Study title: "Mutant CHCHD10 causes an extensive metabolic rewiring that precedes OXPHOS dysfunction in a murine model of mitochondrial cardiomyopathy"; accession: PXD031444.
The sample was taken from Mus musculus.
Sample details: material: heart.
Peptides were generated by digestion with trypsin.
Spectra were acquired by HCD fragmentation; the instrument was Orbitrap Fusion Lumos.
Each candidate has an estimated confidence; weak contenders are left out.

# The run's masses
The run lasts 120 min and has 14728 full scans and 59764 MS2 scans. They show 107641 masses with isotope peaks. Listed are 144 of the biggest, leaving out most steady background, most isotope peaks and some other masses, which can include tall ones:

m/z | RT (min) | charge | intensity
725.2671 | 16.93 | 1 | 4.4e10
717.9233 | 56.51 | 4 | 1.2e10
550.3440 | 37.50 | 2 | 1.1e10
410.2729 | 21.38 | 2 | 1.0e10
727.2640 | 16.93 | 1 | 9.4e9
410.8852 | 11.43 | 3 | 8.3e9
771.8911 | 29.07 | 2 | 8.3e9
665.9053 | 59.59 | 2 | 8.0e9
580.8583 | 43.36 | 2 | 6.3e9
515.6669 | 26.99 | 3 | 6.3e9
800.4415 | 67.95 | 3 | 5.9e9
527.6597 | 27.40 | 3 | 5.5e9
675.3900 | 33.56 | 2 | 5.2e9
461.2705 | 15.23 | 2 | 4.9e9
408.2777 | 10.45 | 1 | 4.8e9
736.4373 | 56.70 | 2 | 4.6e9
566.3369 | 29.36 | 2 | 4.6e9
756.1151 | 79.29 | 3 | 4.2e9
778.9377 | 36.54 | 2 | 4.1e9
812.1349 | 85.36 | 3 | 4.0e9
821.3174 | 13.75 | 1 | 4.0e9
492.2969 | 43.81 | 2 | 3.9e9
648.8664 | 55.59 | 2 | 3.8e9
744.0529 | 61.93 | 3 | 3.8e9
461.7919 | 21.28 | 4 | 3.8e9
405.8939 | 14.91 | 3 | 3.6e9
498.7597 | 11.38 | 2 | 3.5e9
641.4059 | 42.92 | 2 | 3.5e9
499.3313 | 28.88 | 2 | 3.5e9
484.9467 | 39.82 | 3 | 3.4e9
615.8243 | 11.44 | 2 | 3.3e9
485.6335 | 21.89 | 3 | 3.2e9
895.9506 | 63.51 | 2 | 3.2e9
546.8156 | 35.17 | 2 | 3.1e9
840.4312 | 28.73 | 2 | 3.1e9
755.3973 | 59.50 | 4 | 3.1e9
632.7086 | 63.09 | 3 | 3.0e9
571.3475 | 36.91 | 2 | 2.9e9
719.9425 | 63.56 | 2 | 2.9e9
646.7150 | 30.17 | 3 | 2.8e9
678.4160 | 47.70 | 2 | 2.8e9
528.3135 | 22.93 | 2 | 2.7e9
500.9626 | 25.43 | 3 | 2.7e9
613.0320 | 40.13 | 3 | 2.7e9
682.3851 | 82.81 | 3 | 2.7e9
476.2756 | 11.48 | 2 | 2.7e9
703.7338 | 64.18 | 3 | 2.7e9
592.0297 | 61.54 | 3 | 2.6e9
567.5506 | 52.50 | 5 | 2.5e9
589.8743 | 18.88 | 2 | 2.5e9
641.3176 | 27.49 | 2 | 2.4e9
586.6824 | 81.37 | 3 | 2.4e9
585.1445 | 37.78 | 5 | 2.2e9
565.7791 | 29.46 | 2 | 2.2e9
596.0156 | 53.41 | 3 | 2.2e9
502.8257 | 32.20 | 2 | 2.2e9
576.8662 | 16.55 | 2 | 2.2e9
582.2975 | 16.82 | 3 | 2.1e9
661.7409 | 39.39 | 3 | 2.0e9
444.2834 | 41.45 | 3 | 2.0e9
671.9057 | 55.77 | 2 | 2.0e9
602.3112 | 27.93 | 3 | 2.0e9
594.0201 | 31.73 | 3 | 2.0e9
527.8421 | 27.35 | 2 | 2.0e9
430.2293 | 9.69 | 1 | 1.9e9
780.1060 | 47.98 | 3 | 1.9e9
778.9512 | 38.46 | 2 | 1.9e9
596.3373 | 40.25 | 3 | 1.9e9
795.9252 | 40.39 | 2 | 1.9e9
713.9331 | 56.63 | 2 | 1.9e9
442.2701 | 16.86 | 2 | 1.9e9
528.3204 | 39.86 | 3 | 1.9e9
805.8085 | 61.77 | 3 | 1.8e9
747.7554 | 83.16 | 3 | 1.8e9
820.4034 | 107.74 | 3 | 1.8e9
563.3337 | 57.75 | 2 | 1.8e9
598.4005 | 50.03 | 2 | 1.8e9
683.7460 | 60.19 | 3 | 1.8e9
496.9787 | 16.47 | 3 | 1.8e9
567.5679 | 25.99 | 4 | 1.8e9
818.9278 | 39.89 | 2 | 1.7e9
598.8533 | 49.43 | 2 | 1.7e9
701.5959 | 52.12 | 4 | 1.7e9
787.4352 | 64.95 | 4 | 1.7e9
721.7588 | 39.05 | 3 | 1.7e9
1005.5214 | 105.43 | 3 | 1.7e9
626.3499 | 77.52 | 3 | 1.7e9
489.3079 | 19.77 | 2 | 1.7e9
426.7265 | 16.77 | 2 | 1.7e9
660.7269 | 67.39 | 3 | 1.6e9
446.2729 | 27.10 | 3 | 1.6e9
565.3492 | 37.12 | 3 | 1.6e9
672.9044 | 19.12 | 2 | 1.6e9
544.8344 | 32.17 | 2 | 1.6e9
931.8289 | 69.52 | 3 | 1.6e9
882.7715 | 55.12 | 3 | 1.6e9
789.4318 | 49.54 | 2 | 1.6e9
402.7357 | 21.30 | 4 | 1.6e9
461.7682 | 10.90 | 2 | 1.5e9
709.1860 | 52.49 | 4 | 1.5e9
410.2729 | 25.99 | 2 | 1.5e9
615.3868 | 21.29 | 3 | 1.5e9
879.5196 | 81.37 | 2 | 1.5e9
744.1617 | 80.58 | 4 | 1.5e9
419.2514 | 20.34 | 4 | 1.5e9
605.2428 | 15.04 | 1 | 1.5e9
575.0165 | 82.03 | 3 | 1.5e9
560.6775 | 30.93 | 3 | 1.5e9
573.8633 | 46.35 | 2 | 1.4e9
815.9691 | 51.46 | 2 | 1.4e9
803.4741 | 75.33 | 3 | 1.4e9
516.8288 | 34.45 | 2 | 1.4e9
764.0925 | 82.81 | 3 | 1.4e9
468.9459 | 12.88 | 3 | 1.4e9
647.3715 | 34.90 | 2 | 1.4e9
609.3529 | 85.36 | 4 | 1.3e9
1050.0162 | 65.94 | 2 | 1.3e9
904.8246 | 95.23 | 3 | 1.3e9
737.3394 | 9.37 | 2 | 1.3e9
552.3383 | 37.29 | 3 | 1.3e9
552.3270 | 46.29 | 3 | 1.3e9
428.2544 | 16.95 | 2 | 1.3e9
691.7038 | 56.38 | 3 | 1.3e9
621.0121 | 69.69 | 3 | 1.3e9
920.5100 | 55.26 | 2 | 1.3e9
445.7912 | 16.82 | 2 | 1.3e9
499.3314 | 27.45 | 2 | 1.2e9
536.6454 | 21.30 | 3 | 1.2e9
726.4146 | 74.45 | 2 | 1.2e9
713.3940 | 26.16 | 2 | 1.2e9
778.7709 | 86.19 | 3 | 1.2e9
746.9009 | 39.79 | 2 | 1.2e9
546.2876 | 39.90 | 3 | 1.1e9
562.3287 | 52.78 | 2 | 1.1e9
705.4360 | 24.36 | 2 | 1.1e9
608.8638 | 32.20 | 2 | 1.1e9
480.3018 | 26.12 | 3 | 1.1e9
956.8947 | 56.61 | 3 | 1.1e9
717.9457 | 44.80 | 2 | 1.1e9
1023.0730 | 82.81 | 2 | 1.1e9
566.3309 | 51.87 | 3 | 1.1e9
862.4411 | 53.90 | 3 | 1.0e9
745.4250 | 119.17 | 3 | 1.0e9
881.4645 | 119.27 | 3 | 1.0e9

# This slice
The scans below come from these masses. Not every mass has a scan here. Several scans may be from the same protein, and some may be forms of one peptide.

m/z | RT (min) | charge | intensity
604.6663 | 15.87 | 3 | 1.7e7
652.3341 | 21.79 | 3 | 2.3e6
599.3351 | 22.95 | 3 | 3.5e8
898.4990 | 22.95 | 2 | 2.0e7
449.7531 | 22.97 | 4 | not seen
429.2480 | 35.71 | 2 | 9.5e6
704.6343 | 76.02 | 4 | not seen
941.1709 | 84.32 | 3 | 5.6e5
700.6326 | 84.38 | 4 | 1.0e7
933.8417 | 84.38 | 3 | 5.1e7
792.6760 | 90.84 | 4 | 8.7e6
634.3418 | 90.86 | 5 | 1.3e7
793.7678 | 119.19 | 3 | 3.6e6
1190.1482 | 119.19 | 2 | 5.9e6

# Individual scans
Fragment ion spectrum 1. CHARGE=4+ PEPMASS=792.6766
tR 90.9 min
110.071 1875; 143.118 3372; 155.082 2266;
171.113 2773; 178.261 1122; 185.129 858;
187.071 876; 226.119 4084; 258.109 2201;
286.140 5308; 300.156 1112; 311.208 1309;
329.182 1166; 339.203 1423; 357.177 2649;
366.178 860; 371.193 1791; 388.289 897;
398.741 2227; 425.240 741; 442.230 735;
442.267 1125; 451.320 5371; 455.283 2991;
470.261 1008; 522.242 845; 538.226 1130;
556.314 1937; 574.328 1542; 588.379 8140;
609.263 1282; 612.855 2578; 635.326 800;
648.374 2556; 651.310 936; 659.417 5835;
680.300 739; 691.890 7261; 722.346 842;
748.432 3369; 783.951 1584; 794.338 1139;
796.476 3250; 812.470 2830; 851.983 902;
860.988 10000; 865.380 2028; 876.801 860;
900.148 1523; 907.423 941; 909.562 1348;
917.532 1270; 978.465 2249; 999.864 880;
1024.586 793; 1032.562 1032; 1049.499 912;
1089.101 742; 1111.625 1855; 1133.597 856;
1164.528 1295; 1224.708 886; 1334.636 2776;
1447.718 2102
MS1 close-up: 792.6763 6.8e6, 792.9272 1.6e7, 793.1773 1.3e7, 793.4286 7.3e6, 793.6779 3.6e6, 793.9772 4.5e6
Peaks accounted for: y1 (451.320) | y2 (588.379) | y3 (659.417) | y4 (796.476) | y4++ (398.741) | y5 (909.562) | y5++ (455.283) | y6 (1024.586) | y7 (1111.625) | y7++ (556.314) | y8 (1224.708) | y8++ (612.855) | y9++ (648.374) | y10++ (691.890) | y11++ (748.432) | y12++ (783.951) | y14++ (860.988) | y14+++ (574.328) | y15++ (917.532) | y17++ (1032.562) | y18++ (1089.101) | y24+++ (900.148) | y27+++ (999.864) | b2 (171.113) | b3 (286.140) | b4 (357.177) | b5 (470.261) | b14 (1334.636) | b15 (1447.718) | y14-H2O++ (851.983) | a2 (143.118) | a4 (329.182) | a5 (442.267) | int. PG (155.082) | int. AL (185.129) | int. AD (187.071) | int. PGA (226.119) | int. ADA (258.109) | int. DAL (300.156) | int. LPGA (339.203) | int. HLD (366.178) | int. ADAL (371.193) | H immonium (110.071)
Sequence: VADALANAAGHLDDLPGALSALSDLHAHK(+304.21) (almost certain)
Protein: a variant or close relative of Hemoglobin subunit alpha (Hba, P01942)

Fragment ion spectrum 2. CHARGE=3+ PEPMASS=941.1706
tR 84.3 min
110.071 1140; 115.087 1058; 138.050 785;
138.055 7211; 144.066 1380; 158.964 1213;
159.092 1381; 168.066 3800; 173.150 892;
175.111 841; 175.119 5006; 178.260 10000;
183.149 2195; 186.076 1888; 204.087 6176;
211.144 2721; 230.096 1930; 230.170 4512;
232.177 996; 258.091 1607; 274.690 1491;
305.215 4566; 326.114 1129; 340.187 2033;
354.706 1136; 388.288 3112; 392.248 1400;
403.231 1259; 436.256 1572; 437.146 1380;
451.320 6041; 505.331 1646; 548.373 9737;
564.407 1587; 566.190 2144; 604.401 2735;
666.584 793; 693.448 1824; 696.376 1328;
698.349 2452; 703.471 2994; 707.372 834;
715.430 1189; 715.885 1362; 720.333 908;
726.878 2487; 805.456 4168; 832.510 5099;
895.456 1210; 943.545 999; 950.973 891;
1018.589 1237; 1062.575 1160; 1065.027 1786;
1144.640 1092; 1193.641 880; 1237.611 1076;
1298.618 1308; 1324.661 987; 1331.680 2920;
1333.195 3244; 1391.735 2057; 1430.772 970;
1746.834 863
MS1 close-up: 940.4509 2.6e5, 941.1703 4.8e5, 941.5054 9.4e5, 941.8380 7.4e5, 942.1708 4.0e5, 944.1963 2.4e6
Peaks accounted for: y1 (451.320) | y2 (564.407) | y3 (693.448) | y5 (943.545) | y9 (1391.735) | y9++ (696.376) | y13++ (1062.575) | y15++ (1193.641) | b1 (436.256) | b3 (698.349) | b7 (1430.772) | b7++ (715.885) | b13++ (1065.027) | b7-NH3++ (707.372) | intact tag (305.215)
Sequence: (+304.21)-MFDK(+304.21)NADGYIDLDELK(+304.21) with a sodium ion in place of a proton (+21.982 Da) (unlocalised) (about even)
Protein: Troponin C, slow skeletal and cardiac muscles (Tnnc1, P19123), if the peptide is right

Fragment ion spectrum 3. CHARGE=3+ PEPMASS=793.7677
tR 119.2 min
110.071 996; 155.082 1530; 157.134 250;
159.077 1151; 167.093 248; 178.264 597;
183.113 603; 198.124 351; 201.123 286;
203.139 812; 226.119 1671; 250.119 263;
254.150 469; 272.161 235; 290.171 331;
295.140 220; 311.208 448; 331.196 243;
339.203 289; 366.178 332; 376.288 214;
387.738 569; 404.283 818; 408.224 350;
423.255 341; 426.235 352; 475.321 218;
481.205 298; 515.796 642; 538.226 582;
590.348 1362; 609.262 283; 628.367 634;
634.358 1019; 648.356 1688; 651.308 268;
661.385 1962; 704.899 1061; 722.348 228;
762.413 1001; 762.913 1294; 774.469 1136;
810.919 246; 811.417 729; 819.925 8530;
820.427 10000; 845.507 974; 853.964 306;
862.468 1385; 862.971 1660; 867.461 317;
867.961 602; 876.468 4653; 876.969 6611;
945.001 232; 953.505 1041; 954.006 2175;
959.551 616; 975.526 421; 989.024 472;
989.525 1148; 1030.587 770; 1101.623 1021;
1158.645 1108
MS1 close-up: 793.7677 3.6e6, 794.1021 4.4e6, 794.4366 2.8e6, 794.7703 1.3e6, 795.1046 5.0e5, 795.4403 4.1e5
Peaks accounted for: y2 (203.139) | y3 (290.171) | y7 (628.367) | b1 (404.283) | b2 (475.321) | b3 (590.348) | b4 (661.385) | b5 (774.469) | b6 (845.507) | b7 (959.551) | b8 (1030.587) | b9 (1101.623) | b10 (1158.645) | b11++ (648.356) | b12++ (704.899) | b13++ (762.413) | b14++ (819.925) | b15++ (876.468) | b17++ (953.505) | b18++ (989.024) | y3-H2O (272.161) | b14-H2O++ (810.919) | b14-NH3++ (811.417) | b15-H2O++ (867.461) | b15-NH3++ (867.961) | a1 (376.288) | int. PG (155.082) | int. SA (159.077) | int. LS-H2O (183.113) | int. LS (201.123) | int. PGA (226.119) | int. LPGA (339.203) | int. HLD (366.178) | int. PGALS (426.235) | int. HLDD (481.205) | H immonium (110.071) | b13++ iso1 (762.913) | b14++ iso1 (820.427) | b15++ iso1 (876.969) | b17++ iso1 (954.006)
Sequence: (+304.21)-VADALANAAGHLDDLPGALSAL (almost certain)
Protein: a variant or close relative of Hemoglobin subunit alpha (Hba, P01942)

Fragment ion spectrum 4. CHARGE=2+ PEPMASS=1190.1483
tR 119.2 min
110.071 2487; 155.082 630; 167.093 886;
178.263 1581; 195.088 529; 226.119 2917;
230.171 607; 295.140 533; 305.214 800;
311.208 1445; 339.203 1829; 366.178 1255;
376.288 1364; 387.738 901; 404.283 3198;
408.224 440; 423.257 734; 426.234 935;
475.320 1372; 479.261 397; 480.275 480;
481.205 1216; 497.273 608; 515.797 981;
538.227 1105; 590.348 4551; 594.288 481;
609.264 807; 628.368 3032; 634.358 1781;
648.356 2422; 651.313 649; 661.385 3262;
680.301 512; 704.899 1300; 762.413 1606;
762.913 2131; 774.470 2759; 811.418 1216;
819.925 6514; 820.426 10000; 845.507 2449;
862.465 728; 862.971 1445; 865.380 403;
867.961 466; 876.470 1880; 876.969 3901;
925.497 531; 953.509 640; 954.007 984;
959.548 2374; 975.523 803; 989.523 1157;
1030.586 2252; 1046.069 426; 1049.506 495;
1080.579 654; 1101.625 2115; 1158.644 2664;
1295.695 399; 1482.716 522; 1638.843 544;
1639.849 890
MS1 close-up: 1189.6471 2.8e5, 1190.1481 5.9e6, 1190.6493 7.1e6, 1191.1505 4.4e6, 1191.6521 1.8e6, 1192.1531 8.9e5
The same neutral mass as scan 3, at another charge and at about the same time. The peaks in common include that scan's b10, b11++, b12++, b13++, b14++, b15++, b17++ and y7.
Peaks accounted for: y7 (628.368) | b1 (404.283) | b2 (475.320) | b3 (590.348) | b4 (661.385) | b5 (774.470) | b6 (845.507) | b7 (959.548) | b8 (1030.586) | b9 (1101.625) | b10 (1158.644) | b11 (1295.695) | b11++ (648.356) | b12++ (704.899) | b13++ (762.413) | b14 (1638.843) | b14++ (819.925) | b15++ (876.470) | b17++ (953.509) | b14-NH3++ (811.418) | b15-NH3++ (867.961) | a1 (376.288) | int. PG (155.082) | int. GH-CO (167.093) | int. GH (195.088) | int. PGA (226.119) | int. LPGA (339.203) | int. HLD (366.178) | int. PGALS (426.234) | int. HLDD (481.205) | int. PGALSA (497.273) | H immonium (110.071) | intact tag (305.214) | b13++ iso1 (762.913) | b14++ iso1 (820.426) | b15++ iso1 (876.969) | b17++ iso1 (954.007) | b14 iso1 (1639.849)
Sequence: (+304.21)-VADALANAAGHLDDLPGALSAL (almost certain)
Protein: a variant or close relative of Hemoglobin subunit alpha (Hba, P01942)

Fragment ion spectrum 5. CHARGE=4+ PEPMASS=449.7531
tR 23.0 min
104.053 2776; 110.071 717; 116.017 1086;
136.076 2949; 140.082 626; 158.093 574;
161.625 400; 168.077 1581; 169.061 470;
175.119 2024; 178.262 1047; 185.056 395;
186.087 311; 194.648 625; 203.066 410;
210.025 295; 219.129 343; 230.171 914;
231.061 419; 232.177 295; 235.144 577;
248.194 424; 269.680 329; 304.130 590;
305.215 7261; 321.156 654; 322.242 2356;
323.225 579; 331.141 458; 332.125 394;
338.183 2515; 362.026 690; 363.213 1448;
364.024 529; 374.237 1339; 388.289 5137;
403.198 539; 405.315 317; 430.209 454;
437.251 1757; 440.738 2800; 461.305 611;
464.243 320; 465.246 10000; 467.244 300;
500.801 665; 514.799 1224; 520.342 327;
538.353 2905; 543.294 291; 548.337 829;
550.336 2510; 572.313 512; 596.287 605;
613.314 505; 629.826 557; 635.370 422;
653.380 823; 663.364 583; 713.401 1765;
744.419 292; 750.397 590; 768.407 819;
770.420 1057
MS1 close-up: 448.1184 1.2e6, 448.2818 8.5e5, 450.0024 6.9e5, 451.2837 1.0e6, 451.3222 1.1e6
Peaks accounted for: y2 (538.353) | y2++ (269.680) | y3 (653.380) | y4 (768.407) | b1 (465.246) | b2 (596.287) | b3++ (514.799) | b4++ (572.313) | b5++ (629.826) | y2-H2O (520.342) | y3-H2O (635.370) | y4-H2O (750.397) | a1 (437.251) | int. K(+304.21)DD (663.364) | M immonium (104.053) | intact tag (305.215)
Sequence: (+304.21)-C(+57.02)MK(+304.21)DDSK(+304.21) (almost certain)
Protein: Troponin C, slow skeletal and cardiac muscles (Tnnc1, P19123)

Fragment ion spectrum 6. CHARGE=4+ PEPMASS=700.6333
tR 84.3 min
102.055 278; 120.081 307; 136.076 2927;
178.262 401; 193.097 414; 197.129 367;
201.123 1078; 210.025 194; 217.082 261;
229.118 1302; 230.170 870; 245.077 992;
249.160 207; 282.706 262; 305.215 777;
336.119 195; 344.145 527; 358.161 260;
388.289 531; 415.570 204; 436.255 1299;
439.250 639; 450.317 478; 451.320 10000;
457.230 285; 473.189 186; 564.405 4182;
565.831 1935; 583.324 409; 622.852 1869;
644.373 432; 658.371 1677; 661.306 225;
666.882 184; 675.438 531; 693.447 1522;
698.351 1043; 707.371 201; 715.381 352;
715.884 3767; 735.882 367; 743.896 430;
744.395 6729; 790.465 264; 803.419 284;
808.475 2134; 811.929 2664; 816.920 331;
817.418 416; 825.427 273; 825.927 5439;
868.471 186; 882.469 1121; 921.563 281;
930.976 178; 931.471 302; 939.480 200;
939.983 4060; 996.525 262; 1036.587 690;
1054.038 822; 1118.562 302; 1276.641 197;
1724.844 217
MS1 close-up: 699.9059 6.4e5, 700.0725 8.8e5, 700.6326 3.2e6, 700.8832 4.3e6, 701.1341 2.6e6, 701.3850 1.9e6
Peaks accounted for: y1 (451.320) | y2 (564.405) | y2++ (282.706) | y3 (693.447) | y4 (808.475) | y5 (921.563) | y6 (1036.587) | b1 (436.255) | b2 (583.324) | b3 (698.351) | b4++ (565.831) | b5++ (622.852) | b6++ (658.371) | b7++ (715.884) | b8++ (744.395) | b9++ (825.927) | b10++ (882.469) | b11++ (939.983) | b12++ (996.525) | b13++ (1054.038) | b14++ (1118.562) | y3-H2O (675.438) | y4-H2O (790.465) | b7-NH3++ (707.371) | b8-NH3++ (735.882) | b9-H2O++ (816.920) | b9-NH3++ (817.418) | b11-H2O++ (930.976) | b11-NH3++ (931.471) | int. ID-CO (201.123) | int. DE-CO (217.082) | int. ID (229.118) | int. DE (245.077) | int. DGY (336.119) | int. DLD (344.145) | int. LDE (358.161) | int. IDLD (457.230) | int. DLDE (473.189) | E immonium (102.055) | F immonium (120.081) | Y immonium (136.076) | intact tag (305.215)
Sequence: (+304.21)-MFDK(+304.21)NADGYIDLDELK(+304.21) (almost certain)
Protein: Troponin C, slow skeletal and cardiac muscles (Tnnc1, P19123)

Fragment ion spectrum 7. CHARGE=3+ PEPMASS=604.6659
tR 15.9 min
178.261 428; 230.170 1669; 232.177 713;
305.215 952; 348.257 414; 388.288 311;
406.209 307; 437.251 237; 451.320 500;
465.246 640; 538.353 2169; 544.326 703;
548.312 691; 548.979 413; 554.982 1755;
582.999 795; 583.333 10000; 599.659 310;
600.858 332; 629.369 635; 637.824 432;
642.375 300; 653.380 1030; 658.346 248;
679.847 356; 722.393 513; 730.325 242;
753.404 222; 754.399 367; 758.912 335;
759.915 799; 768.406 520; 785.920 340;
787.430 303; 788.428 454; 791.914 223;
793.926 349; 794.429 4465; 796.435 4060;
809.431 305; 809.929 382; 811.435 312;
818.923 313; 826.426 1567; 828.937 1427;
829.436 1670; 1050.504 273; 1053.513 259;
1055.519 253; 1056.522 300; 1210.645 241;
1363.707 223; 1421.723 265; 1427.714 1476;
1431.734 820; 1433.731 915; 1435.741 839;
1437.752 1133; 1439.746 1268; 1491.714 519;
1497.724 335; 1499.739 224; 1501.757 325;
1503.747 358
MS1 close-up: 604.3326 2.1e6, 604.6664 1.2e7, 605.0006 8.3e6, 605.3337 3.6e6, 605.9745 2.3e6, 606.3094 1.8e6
Against scan 5, this peptide measures about 15.99 Da heavier. Recurring here: scan 5's b1, y2, y3 and y4. Shifted by that mass, divided by the ion's charge: scan 5's b5++ to 637.824.
Peaks accounted for: y1 (451.320) | y2 (538.353) | y3 (653.380) | y4 (768.406) | y5++ (600.858) | b1 (465.246) | b5++ (637.824) | b5-CH4SO (1210.645) | a1 (437.251) | prec-CH4SO+++ (583.333) | intact tag (305.215)
Sequence: (+304.21)-C(+57.02)M(+15.99)K(+304.21)DDSK(+304.21) (highly likely)
Protein: Troponin C, slow skeletal and cardiac muscles (Tnnc1, P19123)

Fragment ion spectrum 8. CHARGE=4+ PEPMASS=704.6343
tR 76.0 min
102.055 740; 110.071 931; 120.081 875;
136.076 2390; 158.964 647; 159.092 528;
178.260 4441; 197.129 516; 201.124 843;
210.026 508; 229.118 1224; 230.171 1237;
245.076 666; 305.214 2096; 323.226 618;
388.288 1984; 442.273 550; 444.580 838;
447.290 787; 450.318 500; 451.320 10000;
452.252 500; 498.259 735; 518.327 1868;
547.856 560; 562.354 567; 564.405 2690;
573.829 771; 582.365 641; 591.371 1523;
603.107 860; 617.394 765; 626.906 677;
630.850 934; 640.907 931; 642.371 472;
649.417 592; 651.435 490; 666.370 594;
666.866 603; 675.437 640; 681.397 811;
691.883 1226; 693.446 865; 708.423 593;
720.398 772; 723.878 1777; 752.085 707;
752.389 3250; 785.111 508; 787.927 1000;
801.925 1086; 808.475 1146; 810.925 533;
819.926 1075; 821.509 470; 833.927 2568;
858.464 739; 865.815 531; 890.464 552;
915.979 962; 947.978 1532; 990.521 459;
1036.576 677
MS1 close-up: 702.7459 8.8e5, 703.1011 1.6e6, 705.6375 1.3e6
Relative to scan 6, the neutral mass is about 16.00 Da heavier. The peaks in common include that scan's y1, y2, y3, y4 and y6. Shifted by that mass, divided by the ion's charge: that scan's b1 to 452.252, b4++ to 573.829, b5++ to 630.850, b6++ to 666.370, b7++ to 723.878.
Peaks accounted for: y1 (451.320) | y2 (564.405) | y3 (693.446) | y4 (808.475) | y6 (1036.576) | b1 (452.252) | b4++ (573.829) | b5++ (630.850) | b6++ (666.370) | b7++ (723.878) | b8++ (752.389) | b9++ (833.927) | b10++ (890.464) | b11++ (947.978) | y3-H2O (675.437) | int. ID-CO (201.124) | int. ID (229.118) | int. DE (245.076) | E immonium (102.055) | F immonium (120.081) | Y immonium (136.076) | intact tag (305.214) | b6++ iso1 (666.866)
Sequence: (+304.21)-M(+15.99)FDK(+304.21)NADGYIDLDELK(+304.21) (almost certain)
Protein: Troponin C, slow skeletal and cardiac muscles (Tnnc1, P19123)

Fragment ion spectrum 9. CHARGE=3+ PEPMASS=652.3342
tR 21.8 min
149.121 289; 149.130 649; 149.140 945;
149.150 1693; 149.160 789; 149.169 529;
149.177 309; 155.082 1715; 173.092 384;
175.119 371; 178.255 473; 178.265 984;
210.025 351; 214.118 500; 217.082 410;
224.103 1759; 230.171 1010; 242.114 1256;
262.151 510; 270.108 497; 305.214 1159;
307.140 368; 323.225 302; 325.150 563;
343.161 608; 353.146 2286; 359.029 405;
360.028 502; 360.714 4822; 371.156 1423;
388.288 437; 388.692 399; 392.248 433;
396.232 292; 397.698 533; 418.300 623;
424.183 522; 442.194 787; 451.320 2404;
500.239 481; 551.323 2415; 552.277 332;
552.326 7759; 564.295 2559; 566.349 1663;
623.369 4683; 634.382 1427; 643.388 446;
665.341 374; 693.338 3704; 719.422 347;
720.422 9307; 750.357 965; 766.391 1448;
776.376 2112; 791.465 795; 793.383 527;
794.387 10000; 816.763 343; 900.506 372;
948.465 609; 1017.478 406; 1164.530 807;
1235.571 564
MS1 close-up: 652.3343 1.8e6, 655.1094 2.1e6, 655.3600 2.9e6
Peaks accounted for: y1 (451.320) | y2 (566.349) | y3 (623.369) | y4 (720.422) | y4++ (360.714) | y5 (791.465) | y5++ (396.232) | b1 (392.248) | b3 (564.295) | b4 (693.338) | b5 (794.387) | b7 (948.465) | b9 (1164.530) | b10 (1235.571) | b5-H2O (776.376) | b8-H2O (1017.478) | a4 (665.341) | a5 (766.391) | int. PG (155.082) | int. SE (217.082) | int. PGS-H2O (224.103) | int. PGS (242.114) | int. PGD (270.108) | int. TPGS (343.161) | int. PGSE (371.156) | int. PGSEA (442.194) | intact tag (305.214)
Sequence: (+304.21)-SGDETPGSEAPGDK(+304.21) (almost certain)
Protein: Heterogeneous nuclear ribonucleoprotein U-like protein 2 (Hnrnpul2, Q00PI9)

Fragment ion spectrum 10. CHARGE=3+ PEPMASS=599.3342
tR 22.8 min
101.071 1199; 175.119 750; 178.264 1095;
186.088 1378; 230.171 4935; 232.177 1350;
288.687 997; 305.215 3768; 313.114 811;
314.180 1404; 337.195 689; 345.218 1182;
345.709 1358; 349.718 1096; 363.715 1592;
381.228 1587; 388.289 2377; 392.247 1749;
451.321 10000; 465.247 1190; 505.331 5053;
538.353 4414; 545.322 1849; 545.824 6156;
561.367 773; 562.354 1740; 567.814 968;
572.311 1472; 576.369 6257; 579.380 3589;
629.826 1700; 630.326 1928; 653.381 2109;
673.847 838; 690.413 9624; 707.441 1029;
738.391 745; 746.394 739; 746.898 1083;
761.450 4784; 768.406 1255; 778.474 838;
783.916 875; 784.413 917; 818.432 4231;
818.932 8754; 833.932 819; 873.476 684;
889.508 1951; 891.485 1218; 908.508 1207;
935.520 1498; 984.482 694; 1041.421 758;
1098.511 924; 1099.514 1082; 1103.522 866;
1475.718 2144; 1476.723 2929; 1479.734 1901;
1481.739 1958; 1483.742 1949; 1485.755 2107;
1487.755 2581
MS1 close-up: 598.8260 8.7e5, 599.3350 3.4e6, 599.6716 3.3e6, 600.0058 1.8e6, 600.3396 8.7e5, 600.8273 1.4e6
The same neutral mass as scan 5, at another charge and at about the same time. Recurring here: that scan's b1, b4++, b5++, y2, y3 and y4.
Peaks accounted for: y1 (451.321) | y2 (538.353) | y3 (653.381) | y4 (768.406) | b1 (465.247) | b4++ (572.311) | b5++ (629.826) | intact tag (305.215) | b5++ iso1 (630.326)
Sequence: (+304.21)-C(+57.02)MK(+304.21)DDSK(+304.21) (almost certain)
Protein: Troponin C, slow skeletal and cardiac muscles (Tnnc1, P19123)

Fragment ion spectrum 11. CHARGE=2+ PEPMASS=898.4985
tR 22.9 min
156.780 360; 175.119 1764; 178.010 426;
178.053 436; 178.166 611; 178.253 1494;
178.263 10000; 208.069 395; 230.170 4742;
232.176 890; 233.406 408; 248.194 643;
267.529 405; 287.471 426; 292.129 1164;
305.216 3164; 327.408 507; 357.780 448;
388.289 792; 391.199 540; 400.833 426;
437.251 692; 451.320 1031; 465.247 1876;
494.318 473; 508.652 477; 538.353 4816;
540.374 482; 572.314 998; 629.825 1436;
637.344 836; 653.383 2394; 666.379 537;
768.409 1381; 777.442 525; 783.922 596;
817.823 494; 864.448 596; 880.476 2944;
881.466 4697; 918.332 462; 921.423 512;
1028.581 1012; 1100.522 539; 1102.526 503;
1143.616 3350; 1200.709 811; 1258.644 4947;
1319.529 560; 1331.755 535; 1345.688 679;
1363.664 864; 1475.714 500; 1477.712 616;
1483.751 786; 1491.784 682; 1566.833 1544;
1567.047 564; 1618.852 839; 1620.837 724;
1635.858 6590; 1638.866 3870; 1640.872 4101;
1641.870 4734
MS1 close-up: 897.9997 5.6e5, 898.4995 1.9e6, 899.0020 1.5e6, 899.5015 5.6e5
The same neutral mass as scan 5, at another charge and at about the same time. Shared peaks include that scan's b1, b4++, b5++, y2, y3 and y4.
Peaks accounted for: y1 (451.320) | y2 (538.353) | y3 (653.383) | y4 (768.409) | y5 (1200.709) | y6 (1331.755) | y6++ (666.379) | b1 (465.247) | b3 (1028.581) | b4 (1143.616) | b4++ (572.314) | b5 (1258.644) | b5++ (629.825) | b6 (1345.688) | a1 (437.251) | intact tag (305.216)
Sequence: (+304.21)-C(+57.02)MK(+304.21)DDSK(+304.21) (almost certain)
Protein: Troponin C, slow skeletal and cardiac muscles (Tnnc1, P19123)

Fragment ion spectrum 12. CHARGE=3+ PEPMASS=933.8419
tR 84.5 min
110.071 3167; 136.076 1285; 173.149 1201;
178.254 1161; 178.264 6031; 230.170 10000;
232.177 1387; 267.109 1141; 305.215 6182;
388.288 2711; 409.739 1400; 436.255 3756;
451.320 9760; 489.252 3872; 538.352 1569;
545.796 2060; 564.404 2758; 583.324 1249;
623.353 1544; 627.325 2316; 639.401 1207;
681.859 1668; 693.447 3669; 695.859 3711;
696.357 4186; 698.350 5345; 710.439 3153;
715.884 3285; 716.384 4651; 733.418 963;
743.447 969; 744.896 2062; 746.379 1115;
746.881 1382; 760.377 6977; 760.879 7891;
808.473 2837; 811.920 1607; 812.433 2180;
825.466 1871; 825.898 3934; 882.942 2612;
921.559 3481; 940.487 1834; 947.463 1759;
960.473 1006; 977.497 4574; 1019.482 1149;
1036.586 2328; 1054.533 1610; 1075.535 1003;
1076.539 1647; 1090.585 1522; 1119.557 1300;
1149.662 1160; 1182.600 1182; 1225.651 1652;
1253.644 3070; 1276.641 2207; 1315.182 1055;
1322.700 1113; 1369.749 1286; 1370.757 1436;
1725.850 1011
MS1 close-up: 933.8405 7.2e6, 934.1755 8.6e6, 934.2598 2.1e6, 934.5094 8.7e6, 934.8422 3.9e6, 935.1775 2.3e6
Same neutral mass as scan 6, in a different charge state and at about the same time. The peaks in common include scan 6's b3, b7++, y1, y2, y3, y4, y5 and y6.
Peaks accounted for: y1 (451.320) | y2 (564.404) | y3 (693.447) | y4 (808.473) | y5 (921.559) | y6 (1036.586) | y7 (1149.662) | y9 (1369.749) | b1 (436.255) | b2 (583.324) | b3 (698.350) | b7++ (715.884) | int. DK(+304.21)NA (733.418) | Y immonium (136.076) | intact tag (305.215) | b7++ iso1 (716.384) | y9 iso1 (1370.757)
Sequence: (+304.21)-MFDK(+304.21)NADGYIDLDELK(+304.21) (almost certain)
Protein: Troponin C, slow skeletal and cardiac muscles (Tnnc1, P19123)

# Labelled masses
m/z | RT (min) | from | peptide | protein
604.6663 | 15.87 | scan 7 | (+304.21)-C(+57.02)M(+15.99)K(+304.21)DDSK(+304.21) | Tnnc1
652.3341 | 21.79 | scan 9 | (+304.21)-SGDETPGSEAPGDK(+304.21) | Hnrnpul2
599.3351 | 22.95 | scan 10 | (+304.21)-C(+57.02)MK(+304.21)DDSK(+304.21) | Tnnc1
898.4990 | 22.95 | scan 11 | (+304.21)-C(+57.02)MK(+304.21)DDSK(+304.21) | Tnnc1
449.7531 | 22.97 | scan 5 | (+304.21)-C(+57.02)MK(+304.21)DDSK(+304.21) | Tnnc1
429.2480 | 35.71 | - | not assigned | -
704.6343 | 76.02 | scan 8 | (+304.21)-M(+15.99)FDK(+304.21)NADGYIDLDELK(+304.21) | Tnnc1
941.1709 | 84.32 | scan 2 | (+304.21)-MFDK(+304.21)NADGYIDLDELK(+304.21) with a sodium ion in place of a proton (+21.982 Da) (unlocalised) (only a guess) | Tnnc1, if the peptide is right
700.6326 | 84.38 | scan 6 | (+304.21)-MFDK(+304.21)NADGYIDLDELK(+304.21) | Tnnc1
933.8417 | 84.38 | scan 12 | (+304.21)-MFDK(+304.21)NADGYIDLDELK(+304.21) | Tnnc1
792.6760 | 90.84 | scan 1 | VADALANAAGHLDDLPGALSALSDLHAHK(+304.21) | a variant or close relative of Hba
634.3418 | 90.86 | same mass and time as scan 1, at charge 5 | VADALANAAGHLDDLPGALSALSDLHAHK(+304.21) | a variant or close relative of Hba
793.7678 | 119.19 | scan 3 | (+304.21)-VADALANAAGHLDDLPGALSAL | a variant or close relative of Hba
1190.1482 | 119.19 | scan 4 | (+304.21)-VADALANAAGHLDDLPGALSAL | a variant or close relative of Hba

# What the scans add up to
- Scans 1, 3 and 4: 2 peptides of Hemoglobin subunit alpha (Hba, P01942) or of its close relatives.
- Scans 5, 6, 7, 8, 10, 11 and 12: 2 peptides of Troponin C, slow skeletal and cardiac muscles (Tnnc1, P19123). These scans cover residues 84-90 and 103-118 of its 161 residues. Scan 2 may belong here too.